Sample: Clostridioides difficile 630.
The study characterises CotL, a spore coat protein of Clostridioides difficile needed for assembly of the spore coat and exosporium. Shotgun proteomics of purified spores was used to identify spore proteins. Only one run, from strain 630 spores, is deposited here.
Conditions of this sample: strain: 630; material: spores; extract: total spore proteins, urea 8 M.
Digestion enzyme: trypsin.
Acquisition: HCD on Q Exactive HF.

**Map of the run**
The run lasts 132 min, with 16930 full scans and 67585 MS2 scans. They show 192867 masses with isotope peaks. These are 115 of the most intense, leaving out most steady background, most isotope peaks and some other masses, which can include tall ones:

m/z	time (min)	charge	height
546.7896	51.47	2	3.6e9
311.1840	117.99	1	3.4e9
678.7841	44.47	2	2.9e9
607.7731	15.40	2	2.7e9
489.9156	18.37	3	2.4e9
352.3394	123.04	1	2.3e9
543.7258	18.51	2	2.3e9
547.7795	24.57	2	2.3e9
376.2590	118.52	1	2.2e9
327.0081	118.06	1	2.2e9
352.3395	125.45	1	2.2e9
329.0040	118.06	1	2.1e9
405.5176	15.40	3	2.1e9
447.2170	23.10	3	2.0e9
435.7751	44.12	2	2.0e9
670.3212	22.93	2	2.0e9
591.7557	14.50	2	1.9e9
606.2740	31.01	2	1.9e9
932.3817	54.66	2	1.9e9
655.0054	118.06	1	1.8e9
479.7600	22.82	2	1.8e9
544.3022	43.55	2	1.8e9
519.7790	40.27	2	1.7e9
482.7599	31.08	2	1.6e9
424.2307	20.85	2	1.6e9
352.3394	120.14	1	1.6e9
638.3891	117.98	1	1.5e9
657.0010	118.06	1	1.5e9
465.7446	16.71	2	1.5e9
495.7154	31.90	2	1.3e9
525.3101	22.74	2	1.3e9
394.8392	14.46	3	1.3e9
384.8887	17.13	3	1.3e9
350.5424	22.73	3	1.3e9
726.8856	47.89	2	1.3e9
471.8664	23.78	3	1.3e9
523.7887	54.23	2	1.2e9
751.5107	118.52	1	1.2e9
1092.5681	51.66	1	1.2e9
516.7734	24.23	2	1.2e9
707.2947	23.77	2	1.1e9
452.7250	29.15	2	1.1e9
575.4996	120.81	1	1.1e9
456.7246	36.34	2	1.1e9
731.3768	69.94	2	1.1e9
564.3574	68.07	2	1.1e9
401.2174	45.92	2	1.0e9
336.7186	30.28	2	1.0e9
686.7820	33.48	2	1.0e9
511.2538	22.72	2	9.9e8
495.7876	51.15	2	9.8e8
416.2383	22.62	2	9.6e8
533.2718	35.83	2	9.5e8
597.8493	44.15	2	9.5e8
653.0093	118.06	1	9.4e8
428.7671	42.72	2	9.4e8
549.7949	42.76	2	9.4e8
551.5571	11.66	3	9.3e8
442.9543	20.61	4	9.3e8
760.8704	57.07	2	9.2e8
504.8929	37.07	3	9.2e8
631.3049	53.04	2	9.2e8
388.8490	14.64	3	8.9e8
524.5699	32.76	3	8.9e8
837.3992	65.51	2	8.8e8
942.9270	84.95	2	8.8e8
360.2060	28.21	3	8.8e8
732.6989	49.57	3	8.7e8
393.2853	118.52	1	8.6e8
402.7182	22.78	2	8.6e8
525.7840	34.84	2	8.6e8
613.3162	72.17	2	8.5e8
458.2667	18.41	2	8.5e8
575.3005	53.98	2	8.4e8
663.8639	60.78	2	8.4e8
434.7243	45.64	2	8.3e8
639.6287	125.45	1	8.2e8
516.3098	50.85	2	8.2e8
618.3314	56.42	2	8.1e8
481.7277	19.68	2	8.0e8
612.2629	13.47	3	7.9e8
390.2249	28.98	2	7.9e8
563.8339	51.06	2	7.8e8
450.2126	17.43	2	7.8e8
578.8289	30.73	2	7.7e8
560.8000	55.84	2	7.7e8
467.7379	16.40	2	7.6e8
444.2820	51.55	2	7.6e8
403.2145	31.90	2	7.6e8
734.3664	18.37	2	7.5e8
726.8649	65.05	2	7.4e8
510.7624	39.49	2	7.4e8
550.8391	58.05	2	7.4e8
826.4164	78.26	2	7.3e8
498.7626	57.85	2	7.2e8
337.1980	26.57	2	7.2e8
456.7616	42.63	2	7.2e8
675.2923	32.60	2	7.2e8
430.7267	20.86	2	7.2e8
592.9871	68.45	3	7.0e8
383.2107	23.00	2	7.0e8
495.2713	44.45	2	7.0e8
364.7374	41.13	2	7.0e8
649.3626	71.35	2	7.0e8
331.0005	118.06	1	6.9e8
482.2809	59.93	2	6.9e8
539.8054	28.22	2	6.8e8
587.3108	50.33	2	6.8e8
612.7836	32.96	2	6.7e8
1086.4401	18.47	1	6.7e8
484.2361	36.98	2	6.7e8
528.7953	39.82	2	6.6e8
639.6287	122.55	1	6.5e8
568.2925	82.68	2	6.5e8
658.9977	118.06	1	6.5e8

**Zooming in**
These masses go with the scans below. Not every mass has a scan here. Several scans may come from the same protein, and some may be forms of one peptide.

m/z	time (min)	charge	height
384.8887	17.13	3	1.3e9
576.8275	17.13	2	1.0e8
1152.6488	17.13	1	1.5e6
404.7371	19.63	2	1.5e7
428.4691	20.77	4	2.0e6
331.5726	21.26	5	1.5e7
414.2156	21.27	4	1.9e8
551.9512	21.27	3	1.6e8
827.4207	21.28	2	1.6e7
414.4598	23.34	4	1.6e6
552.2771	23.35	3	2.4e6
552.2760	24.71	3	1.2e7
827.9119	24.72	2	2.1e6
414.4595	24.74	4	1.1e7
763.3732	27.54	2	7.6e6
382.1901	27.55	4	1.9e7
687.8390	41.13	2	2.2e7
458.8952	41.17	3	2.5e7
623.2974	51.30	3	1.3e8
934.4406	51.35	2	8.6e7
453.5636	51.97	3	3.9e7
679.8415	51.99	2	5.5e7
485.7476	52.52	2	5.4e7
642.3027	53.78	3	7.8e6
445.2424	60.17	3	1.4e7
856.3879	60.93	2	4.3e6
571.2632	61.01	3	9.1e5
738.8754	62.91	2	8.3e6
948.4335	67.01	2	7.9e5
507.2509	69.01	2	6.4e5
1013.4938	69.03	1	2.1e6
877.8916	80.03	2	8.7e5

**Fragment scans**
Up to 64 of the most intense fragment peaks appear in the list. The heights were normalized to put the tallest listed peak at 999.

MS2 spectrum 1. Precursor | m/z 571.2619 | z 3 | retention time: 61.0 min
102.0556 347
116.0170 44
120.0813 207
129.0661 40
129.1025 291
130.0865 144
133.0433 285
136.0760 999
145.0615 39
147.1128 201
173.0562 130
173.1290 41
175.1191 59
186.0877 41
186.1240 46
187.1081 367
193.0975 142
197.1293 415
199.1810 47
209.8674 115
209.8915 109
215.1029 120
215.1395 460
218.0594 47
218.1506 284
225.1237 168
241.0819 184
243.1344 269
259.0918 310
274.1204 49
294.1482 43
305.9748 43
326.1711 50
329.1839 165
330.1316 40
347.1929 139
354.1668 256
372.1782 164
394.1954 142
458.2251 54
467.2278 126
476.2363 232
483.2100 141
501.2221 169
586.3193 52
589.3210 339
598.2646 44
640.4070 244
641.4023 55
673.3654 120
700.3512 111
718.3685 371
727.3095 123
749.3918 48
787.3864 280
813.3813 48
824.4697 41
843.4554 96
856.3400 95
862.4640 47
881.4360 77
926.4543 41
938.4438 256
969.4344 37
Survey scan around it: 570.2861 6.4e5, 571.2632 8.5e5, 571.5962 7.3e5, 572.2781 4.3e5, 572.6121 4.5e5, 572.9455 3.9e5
Matched peaks: 102.0556 a1+, 129.1025 y1-H2O+, 130.0865 y1-NH3+, 133.0433 Imm-C(cam), 136.0760 Imm-Y, 147.1128 y1+, 215.1395 a2+, 218.0594 internal C(cam)G, 218.1506 y2+, 225.1237 b2-H2O+, 241.0819 internal EE-H2O, 243.1344 b2+, 259.0918 internal EE, 274.1204 internal IC(cam), 329.1839 y3-H2O+, 330.1316 internal EEA, 347.1929 y3+, 354.1668 b3-H2O+, 372.1782 b3+, 458.2251 y4-H2O+, 476.2363 y4+, 483.2100 b4-H2O+, 501.2221 b4+, 589.3210 y5+, 700.3512 y6-H2O+, 718.3685 y6+, 881.4360 y7+, 938.4438 y8+
Hits: {"ELEEIC(cam)GYEIEEAK": "99%"}
From: (R)-2-hydroxyisocaproyl-CoA dehydratase beta subunit (hadC, Q5U923)

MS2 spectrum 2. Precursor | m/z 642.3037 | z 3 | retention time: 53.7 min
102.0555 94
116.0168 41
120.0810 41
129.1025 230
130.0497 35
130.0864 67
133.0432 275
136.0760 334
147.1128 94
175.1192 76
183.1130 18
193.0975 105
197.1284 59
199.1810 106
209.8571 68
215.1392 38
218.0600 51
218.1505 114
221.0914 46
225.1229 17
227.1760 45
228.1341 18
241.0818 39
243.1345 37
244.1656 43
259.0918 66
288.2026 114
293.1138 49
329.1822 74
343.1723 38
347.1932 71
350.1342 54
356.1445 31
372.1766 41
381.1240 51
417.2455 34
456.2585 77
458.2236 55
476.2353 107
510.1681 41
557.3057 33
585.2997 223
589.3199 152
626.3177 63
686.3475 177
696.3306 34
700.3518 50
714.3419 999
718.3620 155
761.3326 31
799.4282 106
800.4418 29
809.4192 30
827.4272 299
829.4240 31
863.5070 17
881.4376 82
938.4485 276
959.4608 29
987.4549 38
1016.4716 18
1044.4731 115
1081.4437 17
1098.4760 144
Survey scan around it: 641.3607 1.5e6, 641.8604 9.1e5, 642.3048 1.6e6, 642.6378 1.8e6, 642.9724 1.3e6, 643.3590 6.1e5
Relative to scan 1, this peptide measures about 213.13 Da heavier. Recurring here: that scan's y1+, y2+, y3+, y4+, y5+, y6+ and y8+. Moved by the same mass: that scan's b2+ to 456.2585 (b3+ here), b3+ to 585.2997 (b4+ here), b4+ to 714.3419 (b5+ here).
Matched peaks: 102.0555 Imm-E, 129.1025 y1-H2O+, 130.0864 y1-NH3+, 133.0432 Imm-C(cam), 136.0760 Imm-Y, 147.1128 y1+, 193.0975 internal GY-CO, 215.1392 internal EL-CO, 218.0600 internal C(cam)G, 218.1505 y2+, 221.0914 internal GY, 225.1229 internal EL-H2O, 241.0818 internal EE-H2O, 243.1345 internal EL, 259.0918 internal EE, 293.1138 internal YE, 329.1822 y3-H2O+, 343.1723 b2+, 347.1932 y3+, 350.1342 internal GYE, 372.1766 internal ELE, 381.1240 internal C(cam)GY, 456.2585 b3+, 458.2236 y4-H2O+, 476.2353 y4+, 510.1681 internal C(cam)GYE, 557.3057 a4+, 585.2997 b4+, 589.3199 y5+, 686.3475 a5+, 696.3306 b5-H2O+, 700.3518 y6-H2O+, 714.3419 b5+, 718.3620 y6+, 799.4282 a6+, 809.4192 b6-H2O+, 827.4272 b6+, 938.4485 y8+, 959.4608 a7+, 987.4549 b7+, 1044.4731 b8+, 1081.4437 y9-NH3+, 1098.4760 y9+
Hits: {"(cam)-RELEEIC(cam)GYEIEEAK": "70%", "RE(cam)LEEIC(cam)GYEIEEAK": "5%"}
From: (R)-2-hydroxyisocaproyl-CoA dehydratase beta subunit (hadC, Q5U923), if the peptide is right

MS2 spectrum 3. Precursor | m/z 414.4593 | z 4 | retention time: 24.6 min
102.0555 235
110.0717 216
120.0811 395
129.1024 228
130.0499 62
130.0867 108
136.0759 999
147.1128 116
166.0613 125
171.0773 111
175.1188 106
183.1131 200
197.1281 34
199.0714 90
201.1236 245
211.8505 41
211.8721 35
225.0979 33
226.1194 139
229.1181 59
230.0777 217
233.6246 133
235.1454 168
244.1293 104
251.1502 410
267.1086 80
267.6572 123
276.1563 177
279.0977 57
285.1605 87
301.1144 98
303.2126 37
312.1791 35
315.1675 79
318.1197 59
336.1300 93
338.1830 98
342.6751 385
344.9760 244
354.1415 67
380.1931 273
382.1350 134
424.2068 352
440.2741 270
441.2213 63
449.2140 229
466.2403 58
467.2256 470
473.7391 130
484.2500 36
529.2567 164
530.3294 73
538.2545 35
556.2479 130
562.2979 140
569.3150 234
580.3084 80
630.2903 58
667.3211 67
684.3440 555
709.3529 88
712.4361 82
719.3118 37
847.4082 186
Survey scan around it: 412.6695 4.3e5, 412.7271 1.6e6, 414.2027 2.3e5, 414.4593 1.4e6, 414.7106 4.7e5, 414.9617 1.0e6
Matched peaks: 102.0555 Imm-E, 110.0717 Imm-H, 129.1024 y1-H2O+, 130.0867 y1-NH3+, 136.0759 Imm-Y, 147.1128 y1+, 183.1131 internal SI-H2O, 201.1236 internal SI, 229.1181 internal EV, 251.1502 b2+, 267.1086 internal HE, 276.1563 y4-H2O++, 279.0977 internal YN(deam), 285.1605 y4++, 303.2126 y2+, 336.1300 internal HES-H2O, 342.6751 y5++, 354.1415 internal HES, 380.1931 b3+, 382.1350 internal N(deam)EH, 424.2068 y6++, 440.2741 y3+, 449.2140 b4-H2O+, 467.2256 b4+, 473.7391 y7++, 529.2567 y8-H2O++, 562.2979 b5-H2O+, 569.3150 y4+, 580.3084 b5+, 667.3211 y5-NH3+, 684.3440 y5+, 709.3529 b6+, 847.4082 y6+
Hits: {"IHESIEVYN(deam)EHRK": "99%"}
From: (R)-2-hydroxyisocaproyl-CoA dehydratase beta subunit (hadC, Q5U923)

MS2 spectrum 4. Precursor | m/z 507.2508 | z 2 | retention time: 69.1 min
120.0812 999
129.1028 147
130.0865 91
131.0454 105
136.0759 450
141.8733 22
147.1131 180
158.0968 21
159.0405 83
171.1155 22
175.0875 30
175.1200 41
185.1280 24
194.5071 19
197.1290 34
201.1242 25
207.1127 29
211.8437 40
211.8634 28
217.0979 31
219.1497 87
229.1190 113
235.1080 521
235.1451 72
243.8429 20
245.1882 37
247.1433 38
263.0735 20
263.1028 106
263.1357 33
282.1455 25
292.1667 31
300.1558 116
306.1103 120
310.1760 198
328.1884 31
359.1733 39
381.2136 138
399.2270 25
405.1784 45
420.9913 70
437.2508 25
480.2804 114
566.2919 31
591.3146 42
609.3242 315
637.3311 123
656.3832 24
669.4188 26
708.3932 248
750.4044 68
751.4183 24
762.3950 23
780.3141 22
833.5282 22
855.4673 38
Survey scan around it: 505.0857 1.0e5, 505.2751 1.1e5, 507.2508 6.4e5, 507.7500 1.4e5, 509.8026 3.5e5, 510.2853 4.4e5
Matched peaks: 120.0812 Imm-F, 129.1028 y1-H2O+, 130.0865 y1-NH3+, 131.0454 a1+, 136.0759 Imm-Y, 147.1131 y1+, 159.0405 b1+, 201.1242 internal VE-CO, 207.1127 internal AY-CO, 219.1497 internal FV-CO, 229.1190 internal VE, 235.1080 internal AY, 247.1433 internal FV, 282.1455 internal EVA-H2O, 292.1667 y2-H2O+, 300.1558 internal EVA, 306.1103 b2+, 310.1760 y2+, 328.1884 internal VEV, 381.2136 y3+, 399.2270 internal VEVA, 405.1784 b3+, 480.2804 y4+, 591.3146 y5-H2O+, 609.3242 y5+, 708.3932 y6+, 855.4673 y7+
Hits: {"(carb)-DFVEVAYK": "90%"}
From: (R)-2-hydroxyisocaproyl-CoA dehydratase beta subunit (hadC, Q5U923)

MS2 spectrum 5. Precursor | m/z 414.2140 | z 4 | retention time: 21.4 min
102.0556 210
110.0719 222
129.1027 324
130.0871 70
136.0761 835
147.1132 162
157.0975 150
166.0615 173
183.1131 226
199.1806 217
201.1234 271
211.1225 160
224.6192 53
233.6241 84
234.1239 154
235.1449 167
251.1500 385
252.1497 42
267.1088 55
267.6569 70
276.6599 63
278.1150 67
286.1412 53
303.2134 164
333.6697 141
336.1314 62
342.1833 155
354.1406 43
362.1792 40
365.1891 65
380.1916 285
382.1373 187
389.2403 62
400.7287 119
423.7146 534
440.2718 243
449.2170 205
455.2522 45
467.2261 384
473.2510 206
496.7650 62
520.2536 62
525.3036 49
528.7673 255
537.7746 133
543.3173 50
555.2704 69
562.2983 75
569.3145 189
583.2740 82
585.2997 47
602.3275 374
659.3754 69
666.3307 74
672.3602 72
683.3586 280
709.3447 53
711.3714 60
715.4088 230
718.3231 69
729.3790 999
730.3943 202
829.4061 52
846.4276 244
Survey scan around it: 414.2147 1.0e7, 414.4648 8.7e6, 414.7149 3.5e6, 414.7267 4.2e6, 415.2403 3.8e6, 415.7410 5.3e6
Against scan 3, the neutral mass is about 0.98 Da lighter. The peaks in common include that scan's b2+, b3+, b4+, b6+, y1+, y2+, y3+ and y4+. Moved by the same mass, divided by the ion's charge: that scan's y5+ to 683.3586, y5++ to 342.1833, y6+ to 846.4276, y6++ to 423.7146, y7++ to 473.2510.
Matched peaks: 102.0556 Imm-E, 110.0719 Imm-H, 129.1027 y1-H2O+, 130.0871 y1-NH3+, 136.0761 Imm-Y, 147.1132 y1+, 183.1131 internal SI-H2O, 201.1234 internal SI, 251.1500 b2+, 267.1088 internal HE, 278.1150 internal YN, 303.2134 y2+, 333.6697 y5-NH3++, 336.1314 internal HES-H2O, 342.1833 y5++, 354.1406 internal HES, 362.1792 b3-H2O+, 380.1916 b3+, 423.7146 y6++, 440.2718 y3+, 449.2170 b4-H2O+, 467.2261 b4+, 473.2510 y7++, 528.7673 y8-H2O++, 537.7746 y8++, 562.2983 b5-H2O+, 569.3145 y4+, 585.2997 y9-H2O++, 666.3307 y5-NH3+, 683.3586 y5+, 709.3447 b6+, 829.4061 y6-NH3+, 846.4276 y6+
Hits: {"IHESIEVYNEHRK": "99%"}
From: (R)-2-hydroxyisocaproyl-CoA dehydratase beta subunit (hadC, Q5U923)

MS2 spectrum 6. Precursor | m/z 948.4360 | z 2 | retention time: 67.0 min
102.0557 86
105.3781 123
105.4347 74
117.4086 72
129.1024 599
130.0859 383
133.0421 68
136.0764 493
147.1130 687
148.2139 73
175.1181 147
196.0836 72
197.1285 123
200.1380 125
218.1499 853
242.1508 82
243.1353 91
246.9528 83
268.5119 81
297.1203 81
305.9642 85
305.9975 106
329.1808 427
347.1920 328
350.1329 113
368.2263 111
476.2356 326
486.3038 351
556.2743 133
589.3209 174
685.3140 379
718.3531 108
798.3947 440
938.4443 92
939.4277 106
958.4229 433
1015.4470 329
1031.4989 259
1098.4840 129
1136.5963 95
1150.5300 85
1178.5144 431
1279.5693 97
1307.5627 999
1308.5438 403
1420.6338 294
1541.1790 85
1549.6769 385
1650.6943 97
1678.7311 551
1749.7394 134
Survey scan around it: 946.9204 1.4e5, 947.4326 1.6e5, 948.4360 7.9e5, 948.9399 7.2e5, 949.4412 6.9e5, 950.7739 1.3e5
Compared with scan 1, the neutral mass is about 184.09 Da heavier. The peaks in common include scan 1's y1+, y2+, y3+, y4+, y5+, y6+ and y8+. Shifted by that mass: that scan's b3+ to 556.2743 (b4+ here), b4+ to 685.3140 (b5+ here).
Matched peaks: 102.0557 Imm-E, 129.1024 y1-H2O+, 130.0859 y1-NH3+, 133.0421 Imm-C(cam), 136.0764 Imm-Y, 147.1130 y1+, 200.1380 y2-H2O+, 218.1499 y2+, 243.1353 internal EL, 297.1203 b2-NH3+, 329.1808 y3-H2O+, 347.1920 y3+, 350.1329 internal GYE, 476.2356 y4+, 556.2743 b4+, 589.3209 y5+, 685.3140 b5+, 718.3531 y6+, 798.3947 b6+, 938.4443 y8+, 939.4277 precursor-H2O++, 958.4229 b7+, 1015.4470 b8+, 1098.4840 y9+, 1178.5144 b9+, 1307.5627 b10+, 1420.6338 b11+, 1549.6769 b12+, 1678.7311 b13+, 1749.7394 b14+
Hits: {"(fo)-RELEEIC(cam)GYEIEEAK": "60%"}
From: (R)-2-hydroxyisocaproyl-CoA dehydratase beta subunit (hadC, Q5U923), if the peptide is right

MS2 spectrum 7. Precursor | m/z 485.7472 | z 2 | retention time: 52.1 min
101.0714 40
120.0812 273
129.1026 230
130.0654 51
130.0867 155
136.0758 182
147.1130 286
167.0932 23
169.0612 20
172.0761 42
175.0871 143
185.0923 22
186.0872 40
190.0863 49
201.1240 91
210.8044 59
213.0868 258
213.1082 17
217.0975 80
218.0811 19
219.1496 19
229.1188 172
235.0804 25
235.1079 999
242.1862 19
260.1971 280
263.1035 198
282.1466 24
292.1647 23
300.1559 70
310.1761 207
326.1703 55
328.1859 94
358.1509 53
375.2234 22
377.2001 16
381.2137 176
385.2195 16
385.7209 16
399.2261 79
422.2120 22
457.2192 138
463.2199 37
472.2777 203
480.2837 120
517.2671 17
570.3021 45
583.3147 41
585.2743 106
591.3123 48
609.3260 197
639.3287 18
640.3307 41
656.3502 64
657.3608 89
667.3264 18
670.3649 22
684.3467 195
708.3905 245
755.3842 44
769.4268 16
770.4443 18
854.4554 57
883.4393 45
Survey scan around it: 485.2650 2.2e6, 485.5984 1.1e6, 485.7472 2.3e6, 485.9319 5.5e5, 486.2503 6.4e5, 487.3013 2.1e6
Relative to scan 4, this peptide measures about 43.01 Da lighter. Shared peaks include scan 4's y1+, y2+, y3+, y4+, y5+ and y6+. Shifted by that mass: scan 4's b2+ to 263.1035.
Matched peaks: 120.0812 Imm-F, 129.1026 y1-H2O+, 130.0867 y1-NH3+, 136.0758 Imm-Y, 147.1130 y1+, 201.1240 internal VE-CO, 229.1188 internal VE, 235.1079 a2+, 263.1035 b2+, 282.1466 internal EVA-H2O, 292.1647 y2-H2O+, 300.1559 internal EVA, 310.1761 y2+, 328.1859 internal VEV, 381.2137 y3+, 399.2261 internal VEVA, 463.2199 internal EVAY, 480.2837 y4+, 591.3123 y5-H2O+, 609.3260 y5+, 708.3905 y6+
Hits: {"DFVEVAYK": "99%"}
From: (R)-2-hydroxyisocaproyl-CoA dehydratase beta subunit (hadC, Q5U923)

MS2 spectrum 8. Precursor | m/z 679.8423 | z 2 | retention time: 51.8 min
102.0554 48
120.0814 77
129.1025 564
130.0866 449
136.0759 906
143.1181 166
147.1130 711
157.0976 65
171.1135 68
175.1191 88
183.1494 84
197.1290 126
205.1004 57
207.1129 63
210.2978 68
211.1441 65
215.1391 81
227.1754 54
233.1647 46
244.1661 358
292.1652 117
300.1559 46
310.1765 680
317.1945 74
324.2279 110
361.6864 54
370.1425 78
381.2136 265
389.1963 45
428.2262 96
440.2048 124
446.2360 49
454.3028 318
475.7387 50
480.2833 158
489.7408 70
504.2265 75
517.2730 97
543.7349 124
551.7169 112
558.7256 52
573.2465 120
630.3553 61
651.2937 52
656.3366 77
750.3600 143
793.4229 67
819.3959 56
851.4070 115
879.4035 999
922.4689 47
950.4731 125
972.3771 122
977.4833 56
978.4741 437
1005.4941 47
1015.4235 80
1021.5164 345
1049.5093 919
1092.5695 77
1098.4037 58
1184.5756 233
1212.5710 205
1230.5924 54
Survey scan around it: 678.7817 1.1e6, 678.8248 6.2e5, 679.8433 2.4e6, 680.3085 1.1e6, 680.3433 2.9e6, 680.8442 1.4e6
Relative to scan 7, the neutral mass is about 388.19 Da heavier. The peaks in common include that scan's y1+, y2+, y3+ and y4+. Moved by the same mass: that scan's b2+ to 651.2937 (b5+ here).
Matched peaks: 102.0554 Imm-E, 120.0814 Imm-F, 129.1025 y1-H2O+, 130.0866 y1-NH3+, 136.0759 Imm-Y, 143.1181 internal VA-CO, 147.1130 y1+, 171.1135 internal VA, 205.1004 a2+, 292.1652 y2-H2O+, 300.1559 internal EVA, 310.1765 y2+, 381.2136 y3+, 389.1963 b3+, 440.2048 b7++, 480.2833 y4+, 489.7408 b8++, 504.2265 b4+, 651.2937 b5+, 750.3600 b6+, 851.4070 a7+, 879.4035 b7+, 950.4731 a8+, 978.4741 b8+, 1021.5164 a9+, 1049.5093 b9+, 1184.5756 a10+, 1212.5710 b10+
Hits: {"TMRDFVEVAYK": "99%"}
From: (R)-2-hydroxyisocaproyl-CoA dehydratase beta subunit (hadC, Q5U923)

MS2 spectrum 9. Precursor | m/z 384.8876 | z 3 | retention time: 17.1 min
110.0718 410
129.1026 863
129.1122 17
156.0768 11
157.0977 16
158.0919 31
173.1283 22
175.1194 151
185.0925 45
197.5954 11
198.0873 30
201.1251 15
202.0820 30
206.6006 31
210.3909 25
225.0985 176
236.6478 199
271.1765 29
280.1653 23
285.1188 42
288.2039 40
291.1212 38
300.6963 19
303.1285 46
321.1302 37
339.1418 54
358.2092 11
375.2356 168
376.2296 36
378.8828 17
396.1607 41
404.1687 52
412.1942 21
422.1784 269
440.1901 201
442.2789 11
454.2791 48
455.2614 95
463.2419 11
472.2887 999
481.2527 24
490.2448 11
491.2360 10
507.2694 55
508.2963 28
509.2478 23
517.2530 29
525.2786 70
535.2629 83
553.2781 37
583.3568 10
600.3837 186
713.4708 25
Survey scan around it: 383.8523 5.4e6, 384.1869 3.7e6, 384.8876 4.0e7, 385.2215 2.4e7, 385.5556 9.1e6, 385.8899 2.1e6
Matched peaks: 110.0718 Imm-H, 129.1122 Imm-R, 157.0977 internal PS-CO, 158.0919 y1-NH3+, 173.1283 internal SI-CO, 175.1194 y1+, 185.0925 internal PS, 201.1251 internal SI, 202.0820 internal SN, 225.0985 b2+, 236.6478 y4++, 271.1765 y2-NH3+, 285.1188 internal SNT-H2O, 288.2039 y2+, 300.6963 y5++, 303.1285 internal SNT, 321.1302 b3-H2O+, 339.1418 b3+, 358.2092 y3-NH3+, 375.2356 y3+, 378.8828 precursor-H2O+++, 412.1942 a4+, 422.1784 b4-H2O+, 440.1901 b4+, 454.2791 y4-H2O+, 455.2614 y4-NH3+, 472.2887 y4+, 508.2963 y9++, 525.2786 a5+, 535.2629 b5-H2O+, 553.2781 b5+, 583.3568 y5-NH3+, 600.3837 y5+, 713.4708 y6+
Hits: {"HSNTIKPSIR": "99%"}
From: (R)-2-hydroxyisocaproyl-CoA dehydratase beta subunit (hadC, Q5U923)

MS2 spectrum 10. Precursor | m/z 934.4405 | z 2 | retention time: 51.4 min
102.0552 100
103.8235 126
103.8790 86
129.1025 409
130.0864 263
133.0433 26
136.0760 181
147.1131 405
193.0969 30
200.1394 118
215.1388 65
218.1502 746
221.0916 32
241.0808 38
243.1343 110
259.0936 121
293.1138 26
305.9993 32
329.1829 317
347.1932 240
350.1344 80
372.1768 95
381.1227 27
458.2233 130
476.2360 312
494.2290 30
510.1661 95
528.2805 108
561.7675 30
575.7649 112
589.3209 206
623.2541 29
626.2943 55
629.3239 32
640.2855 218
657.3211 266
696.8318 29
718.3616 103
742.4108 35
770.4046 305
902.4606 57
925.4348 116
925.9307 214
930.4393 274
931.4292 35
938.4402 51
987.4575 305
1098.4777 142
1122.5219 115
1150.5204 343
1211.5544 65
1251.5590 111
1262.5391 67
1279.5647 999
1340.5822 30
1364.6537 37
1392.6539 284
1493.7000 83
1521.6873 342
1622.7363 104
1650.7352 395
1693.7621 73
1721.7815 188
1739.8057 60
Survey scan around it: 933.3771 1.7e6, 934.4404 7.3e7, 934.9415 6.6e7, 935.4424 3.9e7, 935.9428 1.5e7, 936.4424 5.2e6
Compared with scan 1, this peptide measures about 156.10 Da heavier. Shared peaks include that scan's y1+, y2+, y3+, y4+, y5+, y6+ and y8+. Moved by the same mass: that scan's b3+ to 528.2805 (b4+ here), b4+ to 657.3211 (b5+ here).
Matched peaks: 102.0552 Imm-E, 129.1025 y1-H2O+, 130.0864 y1-NH3+, 133.0433 Imm-C(cam), 136.0760 Imm-Y, 147.1131 y1+, 193.0969 internal GY-CO, 200.1394 y2-H2O+, 215.1388 internal EL-CO, 218.1502 y2+, 221.0916 internal GY, 241.0808 internal EE-H2O, 243.1343 internal EL, 259.0936 internal EE, 293.1138 internal YE, 329.1829 y3-H2O+, 347.1932 y3+, 350.1344 internal GYE, 372.1768 internal ELE, 381.1227 internal C(cam)GY, 458.2233 y4-H2O+, 476.2360 y4+, 494.2290 b8++, 510.1661 internal C(cam)GYE, 528.2805 b4+, 575.7649 b9++, 589.3209 y5+, 629.3239 a5+, 640.2855 b10++, 657.3211 b5+, 696.8318 b11++, 718.3616 y6+, 742.4108 a6+, 770.4046 b6+, 925.4348 precursor-H2O++, 925.9307 precursor-NH3++, 930.4393 b7+, 938.4402 y8+, 987.4575 b8+, 1098.4777 y9+, 1122.5219 a9+, 1150.5204 b9+, 1211.5544 y10+, 1262.5391 b10-NH3+, 1279.5647 b10+, 1364.6537 a11+, 1392.6539 b11+, 1493.7000 a12+, 1521.6873 b12+, 1622.7363 a13+, 1650.7352 b13+, 1693.7621 y14-H2O+, 1721.7815 b14+
Hits: {"RELEEIC(cam)GYEIEEAK": "99%"}
From: (R)-2-hydroxyisocaproyl-CoA dehydratase beta subunit (hadC, Q5U923)

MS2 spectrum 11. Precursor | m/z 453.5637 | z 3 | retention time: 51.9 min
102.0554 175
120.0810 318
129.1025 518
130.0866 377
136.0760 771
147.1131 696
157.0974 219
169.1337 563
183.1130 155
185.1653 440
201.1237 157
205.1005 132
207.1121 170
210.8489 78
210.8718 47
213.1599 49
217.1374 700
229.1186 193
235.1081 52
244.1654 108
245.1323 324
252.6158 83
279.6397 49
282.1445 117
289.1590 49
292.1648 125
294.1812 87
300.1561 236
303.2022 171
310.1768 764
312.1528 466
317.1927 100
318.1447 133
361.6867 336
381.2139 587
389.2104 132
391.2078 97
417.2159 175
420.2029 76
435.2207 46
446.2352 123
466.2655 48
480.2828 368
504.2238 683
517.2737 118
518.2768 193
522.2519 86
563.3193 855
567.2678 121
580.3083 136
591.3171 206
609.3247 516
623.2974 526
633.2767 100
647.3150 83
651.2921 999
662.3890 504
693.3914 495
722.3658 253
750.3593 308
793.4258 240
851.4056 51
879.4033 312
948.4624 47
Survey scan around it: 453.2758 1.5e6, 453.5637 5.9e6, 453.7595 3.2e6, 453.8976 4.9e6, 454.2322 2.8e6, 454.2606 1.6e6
The same neutral mass as scan 8, at another charge and at about the same time. Recurring here: that scan's b4+, b5+, b6+, b7+, y1+, y2+, y3+ and y4+.
Matched peaks: 102.0554 Imm-E, 120.0810 Imm-F, 129.1025 y1-H2O+, 130.0866 y1-NH3+, 136.0760 Imm-Y, 147.1131 y1+, 201.1237 internal VE-CO, 205.1005 a2+, 207.1121 internal AY-CO, 229.1186 internal VE, 235.1081 internal AY, 252.6158 b4++, 282.1445 internal EVA-H2O, 292.1648 y2-H2O+, 300.1561 internal EVA, 310.1768 y2+, 381.2139 y3+, 480.2828 y4+, 504.2238 b4+, 518.2768 internal RDFV, 591.3171 y5-H2O+, 609.3247 y5+, 623.2974 a5+, 633.2767 b5-H2O+, 651.2921 b5+, 722.3658 a6+, 750.3593 b6+, 851.4056 a7+, 879.4033 b7+
Hits: {"TMRDFVEVAYK": "99%"}
From: (R)-2-hydroxyisocaproyl-CoA dehydratase beta subunit (hadC, Q5U923)

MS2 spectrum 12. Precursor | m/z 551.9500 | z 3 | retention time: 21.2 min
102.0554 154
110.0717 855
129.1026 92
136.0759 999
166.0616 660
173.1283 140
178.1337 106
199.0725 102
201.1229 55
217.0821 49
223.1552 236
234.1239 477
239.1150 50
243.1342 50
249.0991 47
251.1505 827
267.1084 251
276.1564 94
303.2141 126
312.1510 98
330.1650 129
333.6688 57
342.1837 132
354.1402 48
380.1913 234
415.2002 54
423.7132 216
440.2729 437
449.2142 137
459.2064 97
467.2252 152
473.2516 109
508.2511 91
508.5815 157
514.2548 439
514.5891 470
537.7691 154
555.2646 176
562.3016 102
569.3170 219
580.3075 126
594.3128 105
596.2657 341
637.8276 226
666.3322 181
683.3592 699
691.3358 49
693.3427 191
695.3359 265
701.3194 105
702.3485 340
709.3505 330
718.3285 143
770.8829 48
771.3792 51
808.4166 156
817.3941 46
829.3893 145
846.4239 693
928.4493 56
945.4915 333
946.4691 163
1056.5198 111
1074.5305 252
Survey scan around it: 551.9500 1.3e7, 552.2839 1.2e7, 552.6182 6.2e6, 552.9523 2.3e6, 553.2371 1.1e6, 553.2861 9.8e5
The same neutral mass as scan 5, in a different charge state and at about the same time. The peaks in common include scan 5's y3+, y4+, y5+, y5++, y6+, y6++, y7++ and y8++.
Matched peaks: 102.0554 Imm-E, 110.0717 Imm-H, 129.1026 y1-H2O+, 136.0759 Imm-Y, 173.1283 internal SI-CO, 199.0725 internal ES-H2O, 201.1229 internal SI, 217.0821 internal ES, 223.1552 a2+, 239.1150 internal HE-CO, 243.1342 internal IE, 249.0991 internal HE-H2O, 251.1505 b2+, 267.1084 internal HE, 276.1564 y4-H2O++, 303.2141 y2+, 330.1650 internal ESI, 333.6688 y5-NH3++, 342.1837 y5++, 354.1402 internal HES, 380.1913 b3+, 415.2002 y6-NH3++, 423.7132 y6++, 440.2729 y3+, 449.2142 b4-H2O+, 459.2064 internal ESIE, 467.2252 b4+, 473.2516 y7++, 514.2548 y12+++, 514.5891 y12+++ 13C, 537.7691 y8++, 562.3016 b5-H2O+, 569.3170 y4+, 580.3075 b5+, 594.3128 y9++, 637.8276 y10++, 666.3322 y5-NH3+, 683.3592 y5+, 691.3358 b6-H2O+, 693.3427 y11-H2O++, 702.3485 y11++, 709.3505 b6+, 770.8829 y12++, 771.3792 y12++ 13C, 808.4166 b7+, 829.3893 y6-NH3+, 846.4239 y6+, 945.4915 y7+, 1056.5198 y8-H2O+, 1074.5305 y8+
Hits: {"IHESIEVYNEHRK": "99%"}
From: (R)-2-hydroxyisocaproyl-CoA dehydratase beta subunit (hadC, Q5U923)

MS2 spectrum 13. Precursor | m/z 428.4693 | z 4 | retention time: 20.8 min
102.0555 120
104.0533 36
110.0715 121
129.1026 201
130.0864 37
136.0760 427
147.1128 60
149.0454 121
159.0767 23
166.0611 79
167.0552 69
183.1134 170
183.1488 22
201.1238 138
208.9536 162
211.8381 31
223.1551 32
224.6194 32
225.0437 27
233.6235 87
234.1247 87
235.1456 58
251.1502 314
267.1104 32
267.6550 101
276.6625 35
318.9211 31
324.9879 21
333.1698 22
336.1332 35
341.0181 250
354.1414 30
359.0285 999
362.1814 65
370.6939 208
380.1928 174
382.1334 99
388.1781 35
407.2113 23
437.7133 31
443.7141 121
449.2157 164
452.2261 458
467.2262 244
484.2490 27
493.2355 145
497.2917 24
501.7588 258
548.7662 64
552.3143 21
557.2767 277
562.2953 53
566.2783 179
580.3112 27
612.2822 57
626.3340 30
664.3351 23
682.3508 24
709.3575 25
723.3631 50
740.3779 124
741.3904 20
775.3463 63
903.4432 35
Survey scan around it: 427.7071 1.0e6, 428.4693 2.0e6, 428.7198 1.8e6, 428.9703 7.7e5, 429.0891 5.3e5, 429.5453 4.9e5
Relative to scan 12, this peptide measures about 57.02 Da heavier. Shared peaks include scan 12's b2+, b3+, b4+, b5+ and b6+. Moved by the same mass, divided by the ion's charge: scan 12's y3+ to 497.2917, y4+ to 626.3340, y5+ to 740.3779, y5++ to 370.6939, y6+ to 903.4432.
Matched peaks: 102.0555 Imm-E, 110.0715 Imm-H, 129.1026 y1-H2O+, 130.0864 y1-NH3+, 136.0760 Imm-Y, 147.1128 y1+, 183.1134 internal SI-H2O, 201.1238 internal SI, 223.1551 a2+, 251.1502 b2+, 267.1104 internal HE, 336.1332 internal HES-H2O, 354.1414 internal HES, 362.1814 b3-H2O+, 370.6939 y5++, 380.1928 b3+, 443.7141 y6-NH3++, 449.2157 b4-H2O+, 452.2261 y6++, 467.2262 b4+, 497.2917 y3+, 501.7588 y7++, 552.3143 a5+, 557.2767 y8-H2O++, 562.2953 b5-H2O+, 566.2783 y8++, 580.3112 b5+, 626.3340 y4+, 709.3575 b6+, 723.3631 y5-NH3+, 740.3779 y5+, 903.4432 y6+
Hits: {"IHESIEVYNEH(cam)RK": "70%"}
From: (R)-2-hydroxyisocaproyl-CoA dehydratase beta subunit (hadC, Q5U923), if the peptide is right

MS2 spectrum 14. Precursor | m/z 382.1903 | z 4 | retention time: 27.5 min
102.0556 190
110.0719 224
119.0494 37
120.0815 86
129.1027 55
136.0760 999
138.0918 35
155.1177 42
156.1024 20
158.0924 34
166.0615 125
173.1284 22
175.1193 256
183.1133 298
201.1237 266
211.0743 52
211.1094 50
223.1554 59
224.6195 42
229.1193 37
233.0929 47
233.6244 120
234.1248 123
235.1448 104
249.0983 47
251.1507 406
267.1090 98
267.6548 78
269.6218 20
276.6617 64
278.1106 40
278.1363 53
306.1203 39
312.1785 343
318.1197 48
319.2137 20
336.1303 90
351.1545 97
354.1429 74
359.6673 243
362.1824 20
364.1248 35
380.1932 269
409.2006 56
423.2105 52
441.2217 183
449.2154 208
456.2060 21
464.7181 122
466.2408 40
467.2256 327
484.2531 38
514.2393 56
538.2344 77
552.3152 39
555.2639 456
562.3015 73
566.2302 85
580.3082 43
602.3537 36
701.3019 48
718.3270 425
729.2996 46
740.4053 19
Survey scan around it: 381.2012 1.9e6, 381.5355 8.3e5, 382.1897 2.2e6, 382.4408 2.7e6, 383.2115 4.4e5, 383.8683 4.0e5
Compared with scan 5, this peptide measures about 128.09 Da lighter. Recurring here: that scan's b2+, b3+ and b4+. Shifted by that mass, divided by the ion's charge: that scan's y2+ to 175.1193 (y1+ here), y3+ to 312.1785 (y2+ here), y4+ to 441.2217 (y3+ here), y5+ to 555.2639 (y4+ here), y5++ to 278.1363 (y4++ here).
Matched peaks: 102.0556 Imm-E, 110.0719 Imm-H, 136.0760 Imm-Y, 158.0924 y1-NH3+, 173.1284 internal SI-CO, 175.1193 y1+, 183.1133 internal SI-H2O, 201.1237 internal SI, 211.1094 internal EV-H2O, 223.1554 a2+, 229.1193 internal EV, 249.0983 internal HE-H2O, 251.1507 b2+, 267.1090 internal HE, 269.6218 y4-NH3++, 278.1363 y4++, 312.1785 y2+, 336.1303 internal HES-H2O, 351.1545 y5-NH3++, 354.1429 internal HES, 359.6673 y5++, 362.1824 b3-H2O+, 380.1932 b3+, 409.2006 y6++, 423.2105 y3-H2O+, 441.2217 y3+, 449.2154 b4-H2O+, 464.7181 y7-H2O++, 467.2256 b4+, 538.2344 y4-NH3+, 552.3152 a5+, 555.2639 y4+, 562.3015 b5-H2O+, 580.3082 b5+, 701.3019 y5-NH3+, 718.3270 y5+
Hits: {"IHESIEVYNEHR": "99%"}
From: (R)-2-hydroxyisocaproyl-CoA dehydratase beta subunit (hadC, Q5U923)

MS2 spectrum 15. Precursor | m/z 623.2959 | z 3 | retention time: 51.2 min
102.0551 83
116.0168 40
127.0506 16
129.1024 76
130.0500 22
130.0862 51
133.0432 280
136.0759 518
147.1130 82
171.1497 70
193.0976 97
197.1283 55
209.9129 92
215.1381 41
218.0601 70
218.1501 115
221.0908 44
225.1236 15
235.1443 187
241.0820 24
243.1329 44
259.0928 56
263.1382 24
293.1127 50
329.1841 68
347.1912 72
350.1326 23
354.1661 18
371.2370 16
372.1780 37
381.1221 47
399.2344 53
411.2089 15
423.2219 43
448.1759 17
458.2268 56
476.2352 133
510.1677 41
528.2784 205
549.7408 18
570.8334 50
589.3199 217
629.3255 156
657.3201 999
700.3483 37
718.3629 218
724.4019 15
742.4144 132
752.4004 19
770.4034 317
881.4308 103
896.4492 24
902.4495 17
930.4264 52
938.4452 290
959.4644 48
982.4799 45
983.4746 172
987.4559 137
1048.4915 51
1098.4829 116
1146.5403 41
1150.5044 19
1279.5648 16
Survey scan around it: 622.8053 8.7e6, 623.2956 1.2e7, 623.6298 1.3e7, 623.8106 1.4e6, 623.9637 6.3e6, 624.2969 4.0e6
The same neutral mass as scan 10, in a different charge state and at about the same time. Shared peaks include scan 10's y1+, y2+, y3+, y4+, y5+, y6+, y8+ and y9+.
Matched peaks: 102.0551 Imm-E, 129.1024 y1-H2O+, 130.0862 y1-NH3+, 133.0432 Imm-C(cam), 136.0759 Imm-Y, 147.1130 y1+, 193.0976 internal GY-CO, 215.1381 internal EL-CO, 218.0601 internal C(cam)G, 218.1501 y2+, 221.0908 internal GY, 225.1236 internal EL-H2O, 241.0820 internal EE-H2O, 243.1329 internal EL, 259.0928 internal EE, 293.1127 internal YE, 329.1841 y3-H2O+, 347.1912 y3+, 350.1326 internal GYE, 354.1661 internal ELE-H2O, 371.2370 a3+, 372.1780 internal ELE, 381.1221 internal C(cam)GY, 399.2344 b3+, 458.2268 y4-H2O+, 476.2352 y4+, 510.1677 internal C(cam)GYE, 528.2784 b4+, 549.7408 y9++, 589.3199 y5+, 629.3255 a5+, 657.3201 b5+, 700.3483 y6-H2O+, 718.3629 y6+, 742.4144 a6+, 752.4004 b6-H2O+, 770.4034 b6+, 881.4308 y7+, 930.4264 b7+, 938.4452 y8+, 959.4644 a8+, 987.4559 b8+, 1098.4829 y9+, 1279.5648 b10+
Hits: {"RELEEIC(cam)GYEIEEAK": "99%"}
From: (R)-2-hydroxyisocaproyl-CoA dehydratase beta subunit (hadC, Q5U923)

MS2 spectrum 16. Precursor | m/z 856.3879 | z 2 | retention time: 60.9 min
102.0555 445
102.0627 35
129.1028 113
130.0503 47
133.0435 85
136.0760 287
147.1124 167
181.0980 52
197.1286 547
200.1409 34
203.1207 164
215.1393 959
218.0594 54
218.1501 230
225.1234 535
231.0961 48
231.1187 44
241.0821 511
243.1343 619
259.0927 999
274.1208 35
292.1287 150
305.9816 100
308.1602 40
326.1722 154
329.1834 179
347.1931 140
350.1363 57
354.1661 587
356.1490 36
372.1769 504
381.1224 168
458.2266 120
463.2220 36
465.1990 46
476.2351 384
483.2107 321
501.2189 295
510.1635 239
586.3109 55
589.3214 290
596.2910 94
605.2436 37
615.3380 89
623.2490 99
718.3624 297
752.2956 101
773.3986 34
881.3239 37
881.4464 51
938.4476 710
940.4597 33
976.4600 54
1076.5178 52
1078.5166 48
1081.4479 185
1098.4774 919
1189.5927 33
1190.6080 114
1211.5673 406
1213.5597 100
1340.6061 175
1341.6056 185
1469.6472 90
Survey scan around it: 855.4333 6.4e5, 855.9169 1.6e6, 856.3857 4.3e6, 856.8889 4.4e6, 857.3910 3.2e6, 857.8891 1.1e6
The same neutral mass as scan 1, in a different charge state and at about the same time. Recurring here: that scan's b4+, y1+, y2+, y3+, y4+, y5+, y6+ and y8+.
Matched peaks: 102.0555 a1+, 129.1028 y1-H2O+, 133.0435 Imm-C(cam), 136.0760 Imm-Y, 147.1124 y1+, 200.1409 y2-H2O+, 215.1393 a2+, 218.0594 internal C(cam)G, 218.1501 y2+, 225.1234 b2-H2O+, 231.0961 internal EE-CO, 241.0821 internal EE-H2O, 243.1343 b2+, 259.0927 internal EE, 274.1208 internal IC(cam), 329.1834 y3-H2O+, 347.1931 y3+, 350.1363 internal GYE, 354.1661 b3-H2O+, 372.1769 b3+, 381.1224 internal C(cam)GY, 458.2266 y4-H2O+, 463.2220 internal GYEI, 476.2351 y4+, 483.2107 b4-H2O+, 501.2189 b4+, 510.1635 internal C(cam)GYE, 589.3214 y5+, 596.2910 b5-H2O+, 718.3624 y6+, 938.4476 y8+, 1081.4479 y9-NH3+, 1098.4774 y9+, 1211.5673 y10+, 1340.6061 y11+, 1341.6056 y11+ 13C, 1469.6472 y12+
Hits: {"ELEEIC(cam)GYEIEEAK": "99%"}
From: (R)-2-hydroxyisocaproyl-CoA dehydratase beta subunit (hadC, Q5U923)

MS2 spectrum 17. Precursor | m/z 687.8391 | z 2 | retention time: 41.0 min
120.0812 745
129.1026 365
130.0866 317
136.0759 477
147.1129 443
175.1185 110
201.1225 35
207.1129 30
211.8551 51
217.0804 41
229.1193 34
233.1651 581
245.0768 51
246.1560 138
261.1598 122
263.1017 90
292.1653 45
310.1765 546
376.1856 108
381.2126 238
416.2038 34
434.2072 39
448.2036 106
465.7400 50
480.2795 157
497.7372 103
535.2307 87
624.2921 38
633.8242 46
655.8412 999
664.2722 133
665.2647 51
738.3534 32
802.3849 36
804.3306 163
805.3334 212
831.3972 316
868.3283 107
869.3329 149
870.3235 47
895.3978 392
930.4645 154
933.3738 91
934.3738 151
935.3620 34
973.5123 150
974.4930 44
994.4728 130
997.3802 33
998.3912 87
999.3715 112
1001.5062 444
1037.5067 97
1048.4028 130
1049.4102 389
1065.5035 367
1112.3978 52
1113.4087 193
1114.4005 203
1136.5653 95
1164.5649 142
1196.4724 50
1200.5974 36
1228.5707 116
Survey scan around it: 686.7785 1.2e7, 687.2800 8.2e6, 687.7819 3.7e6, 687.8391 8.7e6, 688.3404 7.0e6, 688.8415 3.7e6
Compared with scan 8, this peptide measures about 15.99 Da heavier. Recurring here: that scan's y1+, y2+, y3+ and y4+. Moved by the same mass, divided by the ion's charge: that scan's b7+ to 895.3978, b7++ to 448.2036, b8+ to 994.4728, b8++ to 497.7372, b9+ to 1065.5035.
Matched peaks: 120.0812 Imm-F, 129.1026 y1-H2O+, 130.0866 y1-NH3+, 136.0759 Imm-Y, 147.1129 y1+, 292.1653 y2-H2O+, 310.1765 y2+, 381.2126 y3+, 448.2036 b7++, 480.2795 y4+, 497.7372 b8++, 655.8412 precursor-CH4SO++, 831.3972 b7-CH4SO+, 895.3978 b7+, 930.4645 b8-CH4SO+, 994.4728 b8+, 1001.5062 b9-CH4SO+, 1037.5067 a9+, 1065.5035 b9+, 1164.5649 b10-CH4SO+, 1228.5707 b10+
Hits: {"TM(ox)RDFVEVAYK": "90%"}
From: (R)-2-hydroxyisocaproyl-CoA dehydratase beta subunit (hadC, Q5U923)
Looks chimeric with: LFDEGM(ox)EC(cam)EAR/2 at m/z 686.78, with 175.1185 y1+, 246.1560 y2+, 261.1598 b2+, 376.1856 b3+, 535.2307 y4+, 664.2722 y5+, 868.3283 y7+, 1112.3978 y9+

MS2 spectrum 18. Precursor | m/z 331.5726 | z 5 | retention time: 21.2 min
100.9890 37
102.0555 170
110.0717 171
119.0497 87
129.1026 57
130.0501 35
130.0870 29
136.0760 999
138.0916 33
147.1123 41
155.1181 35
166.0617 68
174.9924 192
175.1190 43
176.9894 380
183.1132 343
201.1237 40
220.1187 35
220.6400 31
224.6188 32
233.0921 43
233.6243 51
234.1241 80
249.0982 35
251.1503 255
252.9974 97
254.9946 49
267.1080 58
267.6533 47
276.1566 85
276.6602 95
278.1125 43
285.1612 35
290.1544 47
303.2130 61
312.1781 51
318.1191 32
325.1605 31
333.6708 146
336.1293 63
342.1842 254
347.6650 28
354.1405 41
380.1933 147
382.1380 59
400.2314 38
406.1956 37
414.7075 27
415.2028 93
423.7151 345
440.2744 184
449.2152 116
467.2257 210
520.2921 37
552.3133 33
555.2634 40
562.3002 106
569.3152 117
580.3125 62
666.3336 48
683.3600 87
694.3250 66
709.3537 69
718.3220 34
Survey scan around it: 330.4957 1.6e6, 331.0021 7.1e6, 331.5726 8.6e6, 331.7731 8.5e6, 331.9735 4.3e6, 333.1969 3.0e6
The same neutral mass as scan 5, at another charge and at about the same time. The peaks in common include scan 5's b6+, y1+, y2+, y3+, y4+, y5+, y5++ and y6++.
Matched peaks: 102.0555 Imm-E, 110.0717 Imm-H, 129.1026 y1-H2O+, 130.0870 y1-NH3+, 136.0760 Imm-Y, 147.1123 y1+, 183.1132 internal SI-H2O, 201.1237 internal SI, 220.6400 y3++, 249.0982 internal HE-H2O, 251.1503 b2+, 267.1080 internal HE, 276.1566 y4-H2O++, 278.1125 internal YN, 285.1612 y4++, 303.2130 y2+, 333.6708 y5-NH3++, 336.1293 internal HES-H2O, 342.1842 y5++, 354.1405 internal HES, 380.1933 b3+, 414.7075 y6-H2O++, 415.2028 y6-NH3++, 423.7151 y6++, 440.2744 y3+, 449.2152 b4-H2O+, 467.2257 b4+, 552.3133 a5+, 562.3002 b5-H2O+, 569.3152 y4+, 580.3125 b5+, 666.3336 y5-NH3+, 683.3600 y5+, 709.3537 b6+
Hits: {"IHESIEVYNEHRK": "99%"}
From: (R)-2-hydroxyisocaproyl-CoA dehydratase beta subunit (hadC, Q5U923)

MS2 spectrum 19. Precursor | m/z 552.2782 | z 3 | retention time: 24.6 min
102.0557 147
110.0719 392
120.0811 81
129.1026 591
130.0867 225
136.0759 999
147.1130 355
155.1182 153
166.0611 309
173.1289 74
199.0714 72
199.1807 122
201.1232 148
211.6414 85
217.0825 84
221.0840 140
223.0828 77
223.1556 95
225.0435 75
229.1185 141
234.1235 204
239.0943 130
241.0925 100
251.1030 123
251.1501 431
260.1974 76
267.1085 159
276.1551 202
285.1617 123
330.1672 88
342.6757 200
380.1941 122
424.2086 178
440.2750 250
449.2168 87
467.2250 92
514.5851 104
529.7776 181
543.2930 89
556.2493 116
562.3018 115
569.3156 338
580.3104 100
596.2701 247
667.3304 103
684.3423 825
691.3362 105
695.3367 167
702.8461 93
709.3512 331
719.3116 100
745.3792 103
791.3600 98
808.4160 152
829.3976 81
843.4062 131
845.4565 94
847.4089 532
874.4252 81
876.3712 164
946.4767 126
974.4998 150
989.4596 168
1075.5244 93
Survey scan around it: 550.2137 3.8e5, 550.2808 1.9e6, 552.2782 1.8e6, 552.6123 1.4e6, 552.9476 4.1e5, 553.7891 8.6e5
The same neutral mass as scan 3, at another charge and at about the same time. The peaks in common include that scan's y1+, y3+, y4+, y4++, y5+, y5++, y6+ and y6++.
Matched peaks: 102.0557 Imm-E, 110.0719 Imm-H, 129.1026 y1-H2O+, 130.0867 y1-NH3+, 136.0759 Imm-Y, 147.1130 y1+, 173.1289 internal SI-CO, 199.0714 internal ES-H2O, 201.1232 internal SI, 217.0825 internal ES, 223.1556 a2+, 229.1185 internal EV, 251.1501 b2+, 267.1085 internal HE, 276.1551 y4-H2O++, 285.1617 y4++, 330.1672 internal ESI, 342.6757 y5++, 380.1941 b3+, 424.2086 y6++, 440.2750 y3+, 449.2168 b4-H2O+, 467.2250 b4+, 514.5851 y12+++, 562.3018 b5-H2O+, 569.3156 y4+, 580.3104 b5+, 684.3423 y5+, 691.3362 b6-H2O+, 702.8461 y11++, 709.3512 b6+, 808.4160 b7+, 829.3976 y6-H2O+, 847.4089 y6+, 946.4767 y7+, 1075.5244 y8+
Hits: {"IHESIEVYN(deam)EHRK": "99%"}
From: (R)-2-hydroxyisocaproyl-CoA dehydratase beta subunit (hadC, Q5U923)

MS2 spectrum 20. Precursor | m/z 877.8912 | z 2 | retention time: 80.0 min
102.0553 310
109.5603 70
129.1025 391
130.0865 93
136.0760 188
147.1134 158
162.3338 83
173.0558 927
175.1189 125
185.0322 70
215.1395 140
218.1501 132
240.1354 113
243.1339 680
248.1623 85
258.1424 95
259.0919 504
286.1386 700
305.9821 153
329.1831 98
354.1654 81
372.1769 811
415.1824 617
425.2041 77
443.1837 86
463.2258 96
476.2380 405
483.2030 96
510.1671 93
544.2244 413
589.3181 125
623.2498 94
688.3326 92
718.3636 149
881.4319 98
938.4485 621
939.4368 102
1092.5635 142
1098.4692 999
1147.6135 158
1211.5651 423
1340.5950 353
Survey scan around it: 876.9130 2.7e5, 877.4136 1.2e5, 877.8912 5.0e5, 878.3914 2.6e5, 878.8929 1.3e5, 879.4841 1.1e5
Compared with scan 1, this peptide measures about 43.00 Da heavier. The peaks in common include scan 1's y1+, y2+, y4+, y5+, y6+, y7+ and y8+. Shifted by that mass: scan 1's b2+ to 286.1386, b3+ to 415.1824, b4+ to 544.2244.
Matched peaks: 102.0553 Imm-E, 129.1025 y1-H2O+, 130.0865 y1-NH3+, 136.0760 Imm-Y, 147.1134 y1+, 173.0558 b1+, 215.1395 internal LE-CO, 218.1501 y2+, 243.1339 internal LE, 258.1424 a2+, 259.0919 internal EE, 286.1386 b2+, 329.1831 y3-H2O+, 354.1654 internal LEE-H2O, 372.1769 internal LEE, 415.1824 b3+, 476.2380 y4+, 510.1671 internal C(cam)GYE, 544.2244 b4+, 589.3181 y5+, 718.3636 y6+, 881.4319 y7+, 938.4485 y8+, 1098.4692 y9+, 1211.5651 y10+, 1340.5950 y11+
Hits: {"(carb)-ELEEIC(cam)GYEIEEAK": "90%"}
From: (R)-2-hydroxyisocaproyl-CoA dehydratase beta subunit (hadC, Q5U923)

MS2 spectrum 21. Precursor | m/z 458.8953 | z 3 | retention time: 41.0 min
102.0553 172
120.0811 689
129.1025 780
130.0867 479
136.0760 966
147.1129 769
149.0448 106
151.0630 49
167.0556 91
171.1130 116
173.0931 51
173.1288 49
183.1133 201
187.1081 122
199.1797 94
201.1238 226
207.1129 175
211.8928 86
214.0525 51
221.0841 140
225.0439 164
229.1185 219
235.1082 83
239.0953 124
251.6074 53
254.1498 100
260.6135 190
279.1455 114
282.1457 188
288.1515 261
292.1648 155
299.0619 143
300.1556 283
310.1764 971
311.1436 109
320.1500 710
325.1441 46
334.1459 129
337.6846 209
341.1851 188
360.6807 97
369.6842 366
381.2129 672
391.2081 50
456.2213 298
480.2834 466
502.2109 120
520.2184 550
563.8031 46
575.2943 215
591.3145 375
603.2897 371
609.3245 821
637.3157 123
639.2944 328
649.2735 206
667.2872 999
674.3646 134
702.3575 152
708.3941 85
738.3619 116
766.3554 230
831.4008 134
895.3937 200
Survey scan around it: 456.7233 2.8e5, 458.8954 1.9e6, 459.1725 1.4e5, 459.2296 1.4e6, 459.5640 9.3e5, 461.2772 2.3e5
Same neutral mass as scan 17, in a different charge state and at about the same time. The peaks in common include scan 17's b7+, y1+, y2+, y3+ and y4+.
Matched peaks: 102.0553 Imm-E, 120.0811 Imm-F, 129.1025 y1-H2O+, 130.0867 y1-NH3+, 136.0760 Imm-Y, 147.1129 y1+, 171.1130 internal VA, 201.1238 internal VE-CO, 207.1129 internal AY-CO, 229.1185 internal VE, 235.1082 internal AY, 251.6074 b4-H2O++, 260.6135 b4++, 282.1457 internal EVA-H2O, 292.1648 y2-H2O+, 300.1556 internal EVA, 310.1764 y2+, 325.1441 b5-H2O++, 334.1459 b5++, 381.2129 y3+, 456.2213 b4-CH4SO+, 480.2834 y4+, 502.2109 b4-H2O+, 520.2184 b4+, 563.8031 y9++, 591.3145 y5-H2O+, 603.2897 b5-CH4SO+, 609.3245 y5+, 637.3157 y10++, 639.2944 a5+, 649.2735 b5-H2O+, 667.2872 b5+, 702.3575 b6-CH4SO+, 708.3941 y6+, 738.3619 a6+, 766.3554 b6+, 831.4008 b7-CH4SO+, 895.3937 b7+
Hits: {"TM(ox)RDFVEVAYK": "99%"}
From: (R)-2-hydroxyisocaproyl-CoA dehydratase beta subunit (hadC, Q5U923)

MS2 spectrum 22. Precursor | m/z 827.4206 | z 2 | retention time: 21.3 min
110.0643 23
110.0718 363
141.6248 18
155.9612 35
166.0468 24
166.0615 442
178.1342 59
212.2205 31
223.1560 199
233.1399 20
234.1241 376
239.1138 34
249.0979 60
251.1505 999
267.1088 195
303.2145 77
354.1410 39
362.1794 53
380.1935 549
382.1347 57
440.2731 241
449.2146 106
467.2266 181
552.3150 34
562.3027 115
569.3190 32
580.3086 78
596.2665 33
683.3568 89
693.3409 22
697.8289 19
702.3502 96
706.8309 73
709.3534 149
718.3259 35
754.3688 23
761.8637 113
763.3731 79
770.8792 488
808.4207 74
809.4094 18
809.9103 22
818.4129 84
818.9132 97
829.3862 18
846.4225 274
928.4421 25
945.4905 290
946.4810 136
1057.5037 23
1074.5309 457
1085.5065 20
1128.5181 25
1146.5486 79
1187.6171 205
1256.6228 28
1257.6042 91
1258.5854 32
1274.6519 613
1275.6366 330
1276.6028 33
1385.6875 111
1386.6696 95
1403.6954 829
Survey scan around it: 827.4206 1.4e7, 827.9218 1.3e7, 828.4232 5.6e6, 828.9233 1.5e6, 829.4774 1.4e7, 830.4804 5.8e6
The same neutral mass as scan 18, in a different charge state and at about the same time. The peaks in common include that scan's b3+, b4+, b5+, b6+, y2+, y3+, y4+ and y5+.
Matched peaks: 110.0718 Imm-H, 223.1560 a2+, 233.1399 b2-H2O+, 239.1138 internal HE-CO, 249.0979 internal HE-H2O, 251.1505 b2+, 267.1088 internal HE, 303.2145 y2+, 354.1410 internal HES, 362.1794 b3-H2O+, 380.1935 b3+, 440.2731 y3+, 449.2146 b4-H2O+, 467.2266 b4+, 552.3150 a5+, 562.3027 b5-H2O+, 569.3190 y4+, 580.3086 b5+, 683.3568 y5+, 693.3409 y11-H2O++, 702.3502 y11++, 709.3534 b6+, 754.3688 b12++, 770.8792 y12++, 808.4207 b7+, 818.4129 precursor-H2O++, 818.9132 precursor-NH3++, 846.4225 y6+, 945.4905 y7+, 1057.5037 y8-NH3+, 1074.5309 y8+, 1187.6171 y9+, 1274.6519 y10+, 1385.6875 y11-H2O+, 1386.6696 y11-NH3+, 1403.6954 y11+
Hits: {"IHESIEVYNEHRK": "99%"}
From: (R)-2-hydroxyisocaproyl-CoA dehydratase beta subunit (hadC, Q5U923)

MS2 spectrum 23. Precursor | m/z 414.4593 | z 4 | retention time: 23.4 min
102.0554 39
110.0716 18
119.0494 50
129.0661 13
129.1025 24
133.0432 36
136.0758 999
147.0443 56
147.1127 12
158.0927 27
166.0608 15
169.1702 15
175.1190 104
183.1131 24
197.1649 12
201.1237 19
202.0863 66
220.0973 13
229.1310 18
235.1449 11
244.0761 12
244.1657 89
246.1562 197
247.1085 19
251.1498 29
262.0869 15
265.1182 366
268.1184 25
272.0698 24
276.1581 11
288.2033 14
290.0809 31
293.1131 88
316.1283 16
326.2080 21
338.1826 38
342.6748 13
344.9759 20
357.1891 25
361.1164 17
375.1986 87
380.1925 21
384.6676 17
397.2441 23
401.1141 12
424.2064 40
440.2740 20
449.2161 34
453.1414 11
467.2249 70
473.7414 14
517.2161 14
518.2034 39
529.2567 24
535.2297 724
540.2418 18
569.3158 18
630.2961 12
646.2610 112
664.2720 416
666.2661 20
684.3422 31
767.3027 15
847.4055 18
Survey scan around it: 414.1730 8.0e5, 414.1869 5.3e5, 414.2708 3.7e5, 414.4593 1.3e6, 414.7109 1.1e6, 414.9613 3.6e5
Same precursor as scan 3. Shared peaks include that scan's y1+, y3+, y4+, y5+, y5++, y6+, y6++ and y7++.
Matched peaks: 102.0554 Imm-E, 110.0716 Imm-H, 129.1025 y1-H2O+, 136.0758 Imm-Y, 147.1127 y1+, 251.1498 b2+, 276.1581 y4-H2O++, 342.6748 y5++, 380.1925 b3+, 424.2064 y6++, 440.2740 y3+, 449.2161 b4-H2O+, 467.2249 b4+, 473.7414 y7++, 529.2567 y8-H2O++, 569.3158 y4+, 684.3422 y5+, 847.4055 y6+
Hits: {"IHESIEVYN(deam)EHRK": "98%"}
From: (R)-2-hydroxyisocaproyl-CoA dehydratase beta subunit (hadC, Q5U923)

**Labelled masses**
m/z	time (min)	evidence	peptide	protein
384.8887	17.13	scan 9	HSNTIKPSIR	hadC
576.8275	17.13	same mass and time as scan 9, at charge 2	HSNTIKPSIR	hadC
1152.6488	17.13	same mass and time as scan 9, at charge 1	HSNTIKPSIR	hadC
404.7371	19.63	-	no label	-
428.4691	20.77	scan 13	IHESIEVYNEH(cam)RK (uncertain)	hadC, if the peptide is right
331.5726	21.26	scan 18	IHESIEVYNEHRK	hadC
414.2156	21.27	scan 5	IHESIEVYNEHRK	hadC
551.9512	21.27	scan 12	IHESIEVYNEHRK	hadC
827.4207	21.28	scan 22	IHESIEVYNEHRK	hadC
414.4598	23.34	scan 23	IHESIEVYN(deam)EHRK	hadC
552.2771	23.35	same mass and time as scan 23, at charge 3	IHESIEVYN(deam)EHRK	hadC
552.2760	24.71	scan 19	IHESIEVYN(deam)EHRK	hadC
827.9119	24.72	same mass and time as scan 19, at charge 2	IHESIEVYN(deam)EHRK	hadC
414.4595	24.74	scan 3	IHESIEVYN(deam)EHRK	hadC
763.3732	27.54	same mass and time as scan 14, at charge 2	IHESIEVYNEHR	hadC
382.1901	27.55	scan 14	IHESIEVYNEHR	hadC
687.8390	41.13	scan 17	TM(ox)RDFVEVAYK	hadC
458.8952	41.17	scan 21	TM(ox)RDFVEVAYK	hadC
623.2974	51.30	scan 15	RELEEIC(cam)GYEIEEAK	hadC
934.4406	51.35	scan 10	RELEEIC(cam)GYEIEEAK	hadC
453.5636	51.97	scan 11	TMRDFVEVAYK	hadC
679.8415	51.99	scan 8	TMRDFVEVAYK	hadC
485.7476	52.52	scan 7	DFVEVAYK	hadC
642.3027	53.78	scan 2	(cam)-RELEEIC(cam)GYEIEEAK (uncertain)	hadC, if the peptide is right
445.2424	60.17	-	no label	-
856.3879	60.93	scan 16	ELEEIC(cam)GYEIEEAK	hadC
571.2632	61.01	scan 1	ELEEIC(cam)GYEIEEAK	hadC
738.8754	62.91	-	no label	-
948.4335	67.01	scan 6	(fo)-RELEEIC(cam)GYEIEEAK (uncertain)	hadC, if the peptide is right
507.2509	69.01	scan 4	(carb)-DFVEVAYK	hadC
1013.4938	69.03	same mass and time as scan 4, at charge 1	(carb)-DFVEVAYK	hadC
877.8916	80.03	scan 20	(carb)-ELEEIC(cam)GYEIEEAK	hadC

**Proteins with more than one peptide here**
- Scans 1, 3, 4, 5, 7, 8, 9, 10, 11, 12, 14, 15, 16, 17, 18, 19, 20, 21, 22 and 23: 7 peptides of (R)-2-hydroxyisocaproyl-CoA dehydratase beta subunit (hadC, Q5U923). These scans cover residues 145-193 of its 375 residues. Scans 2, 6 and 13 may belong here too.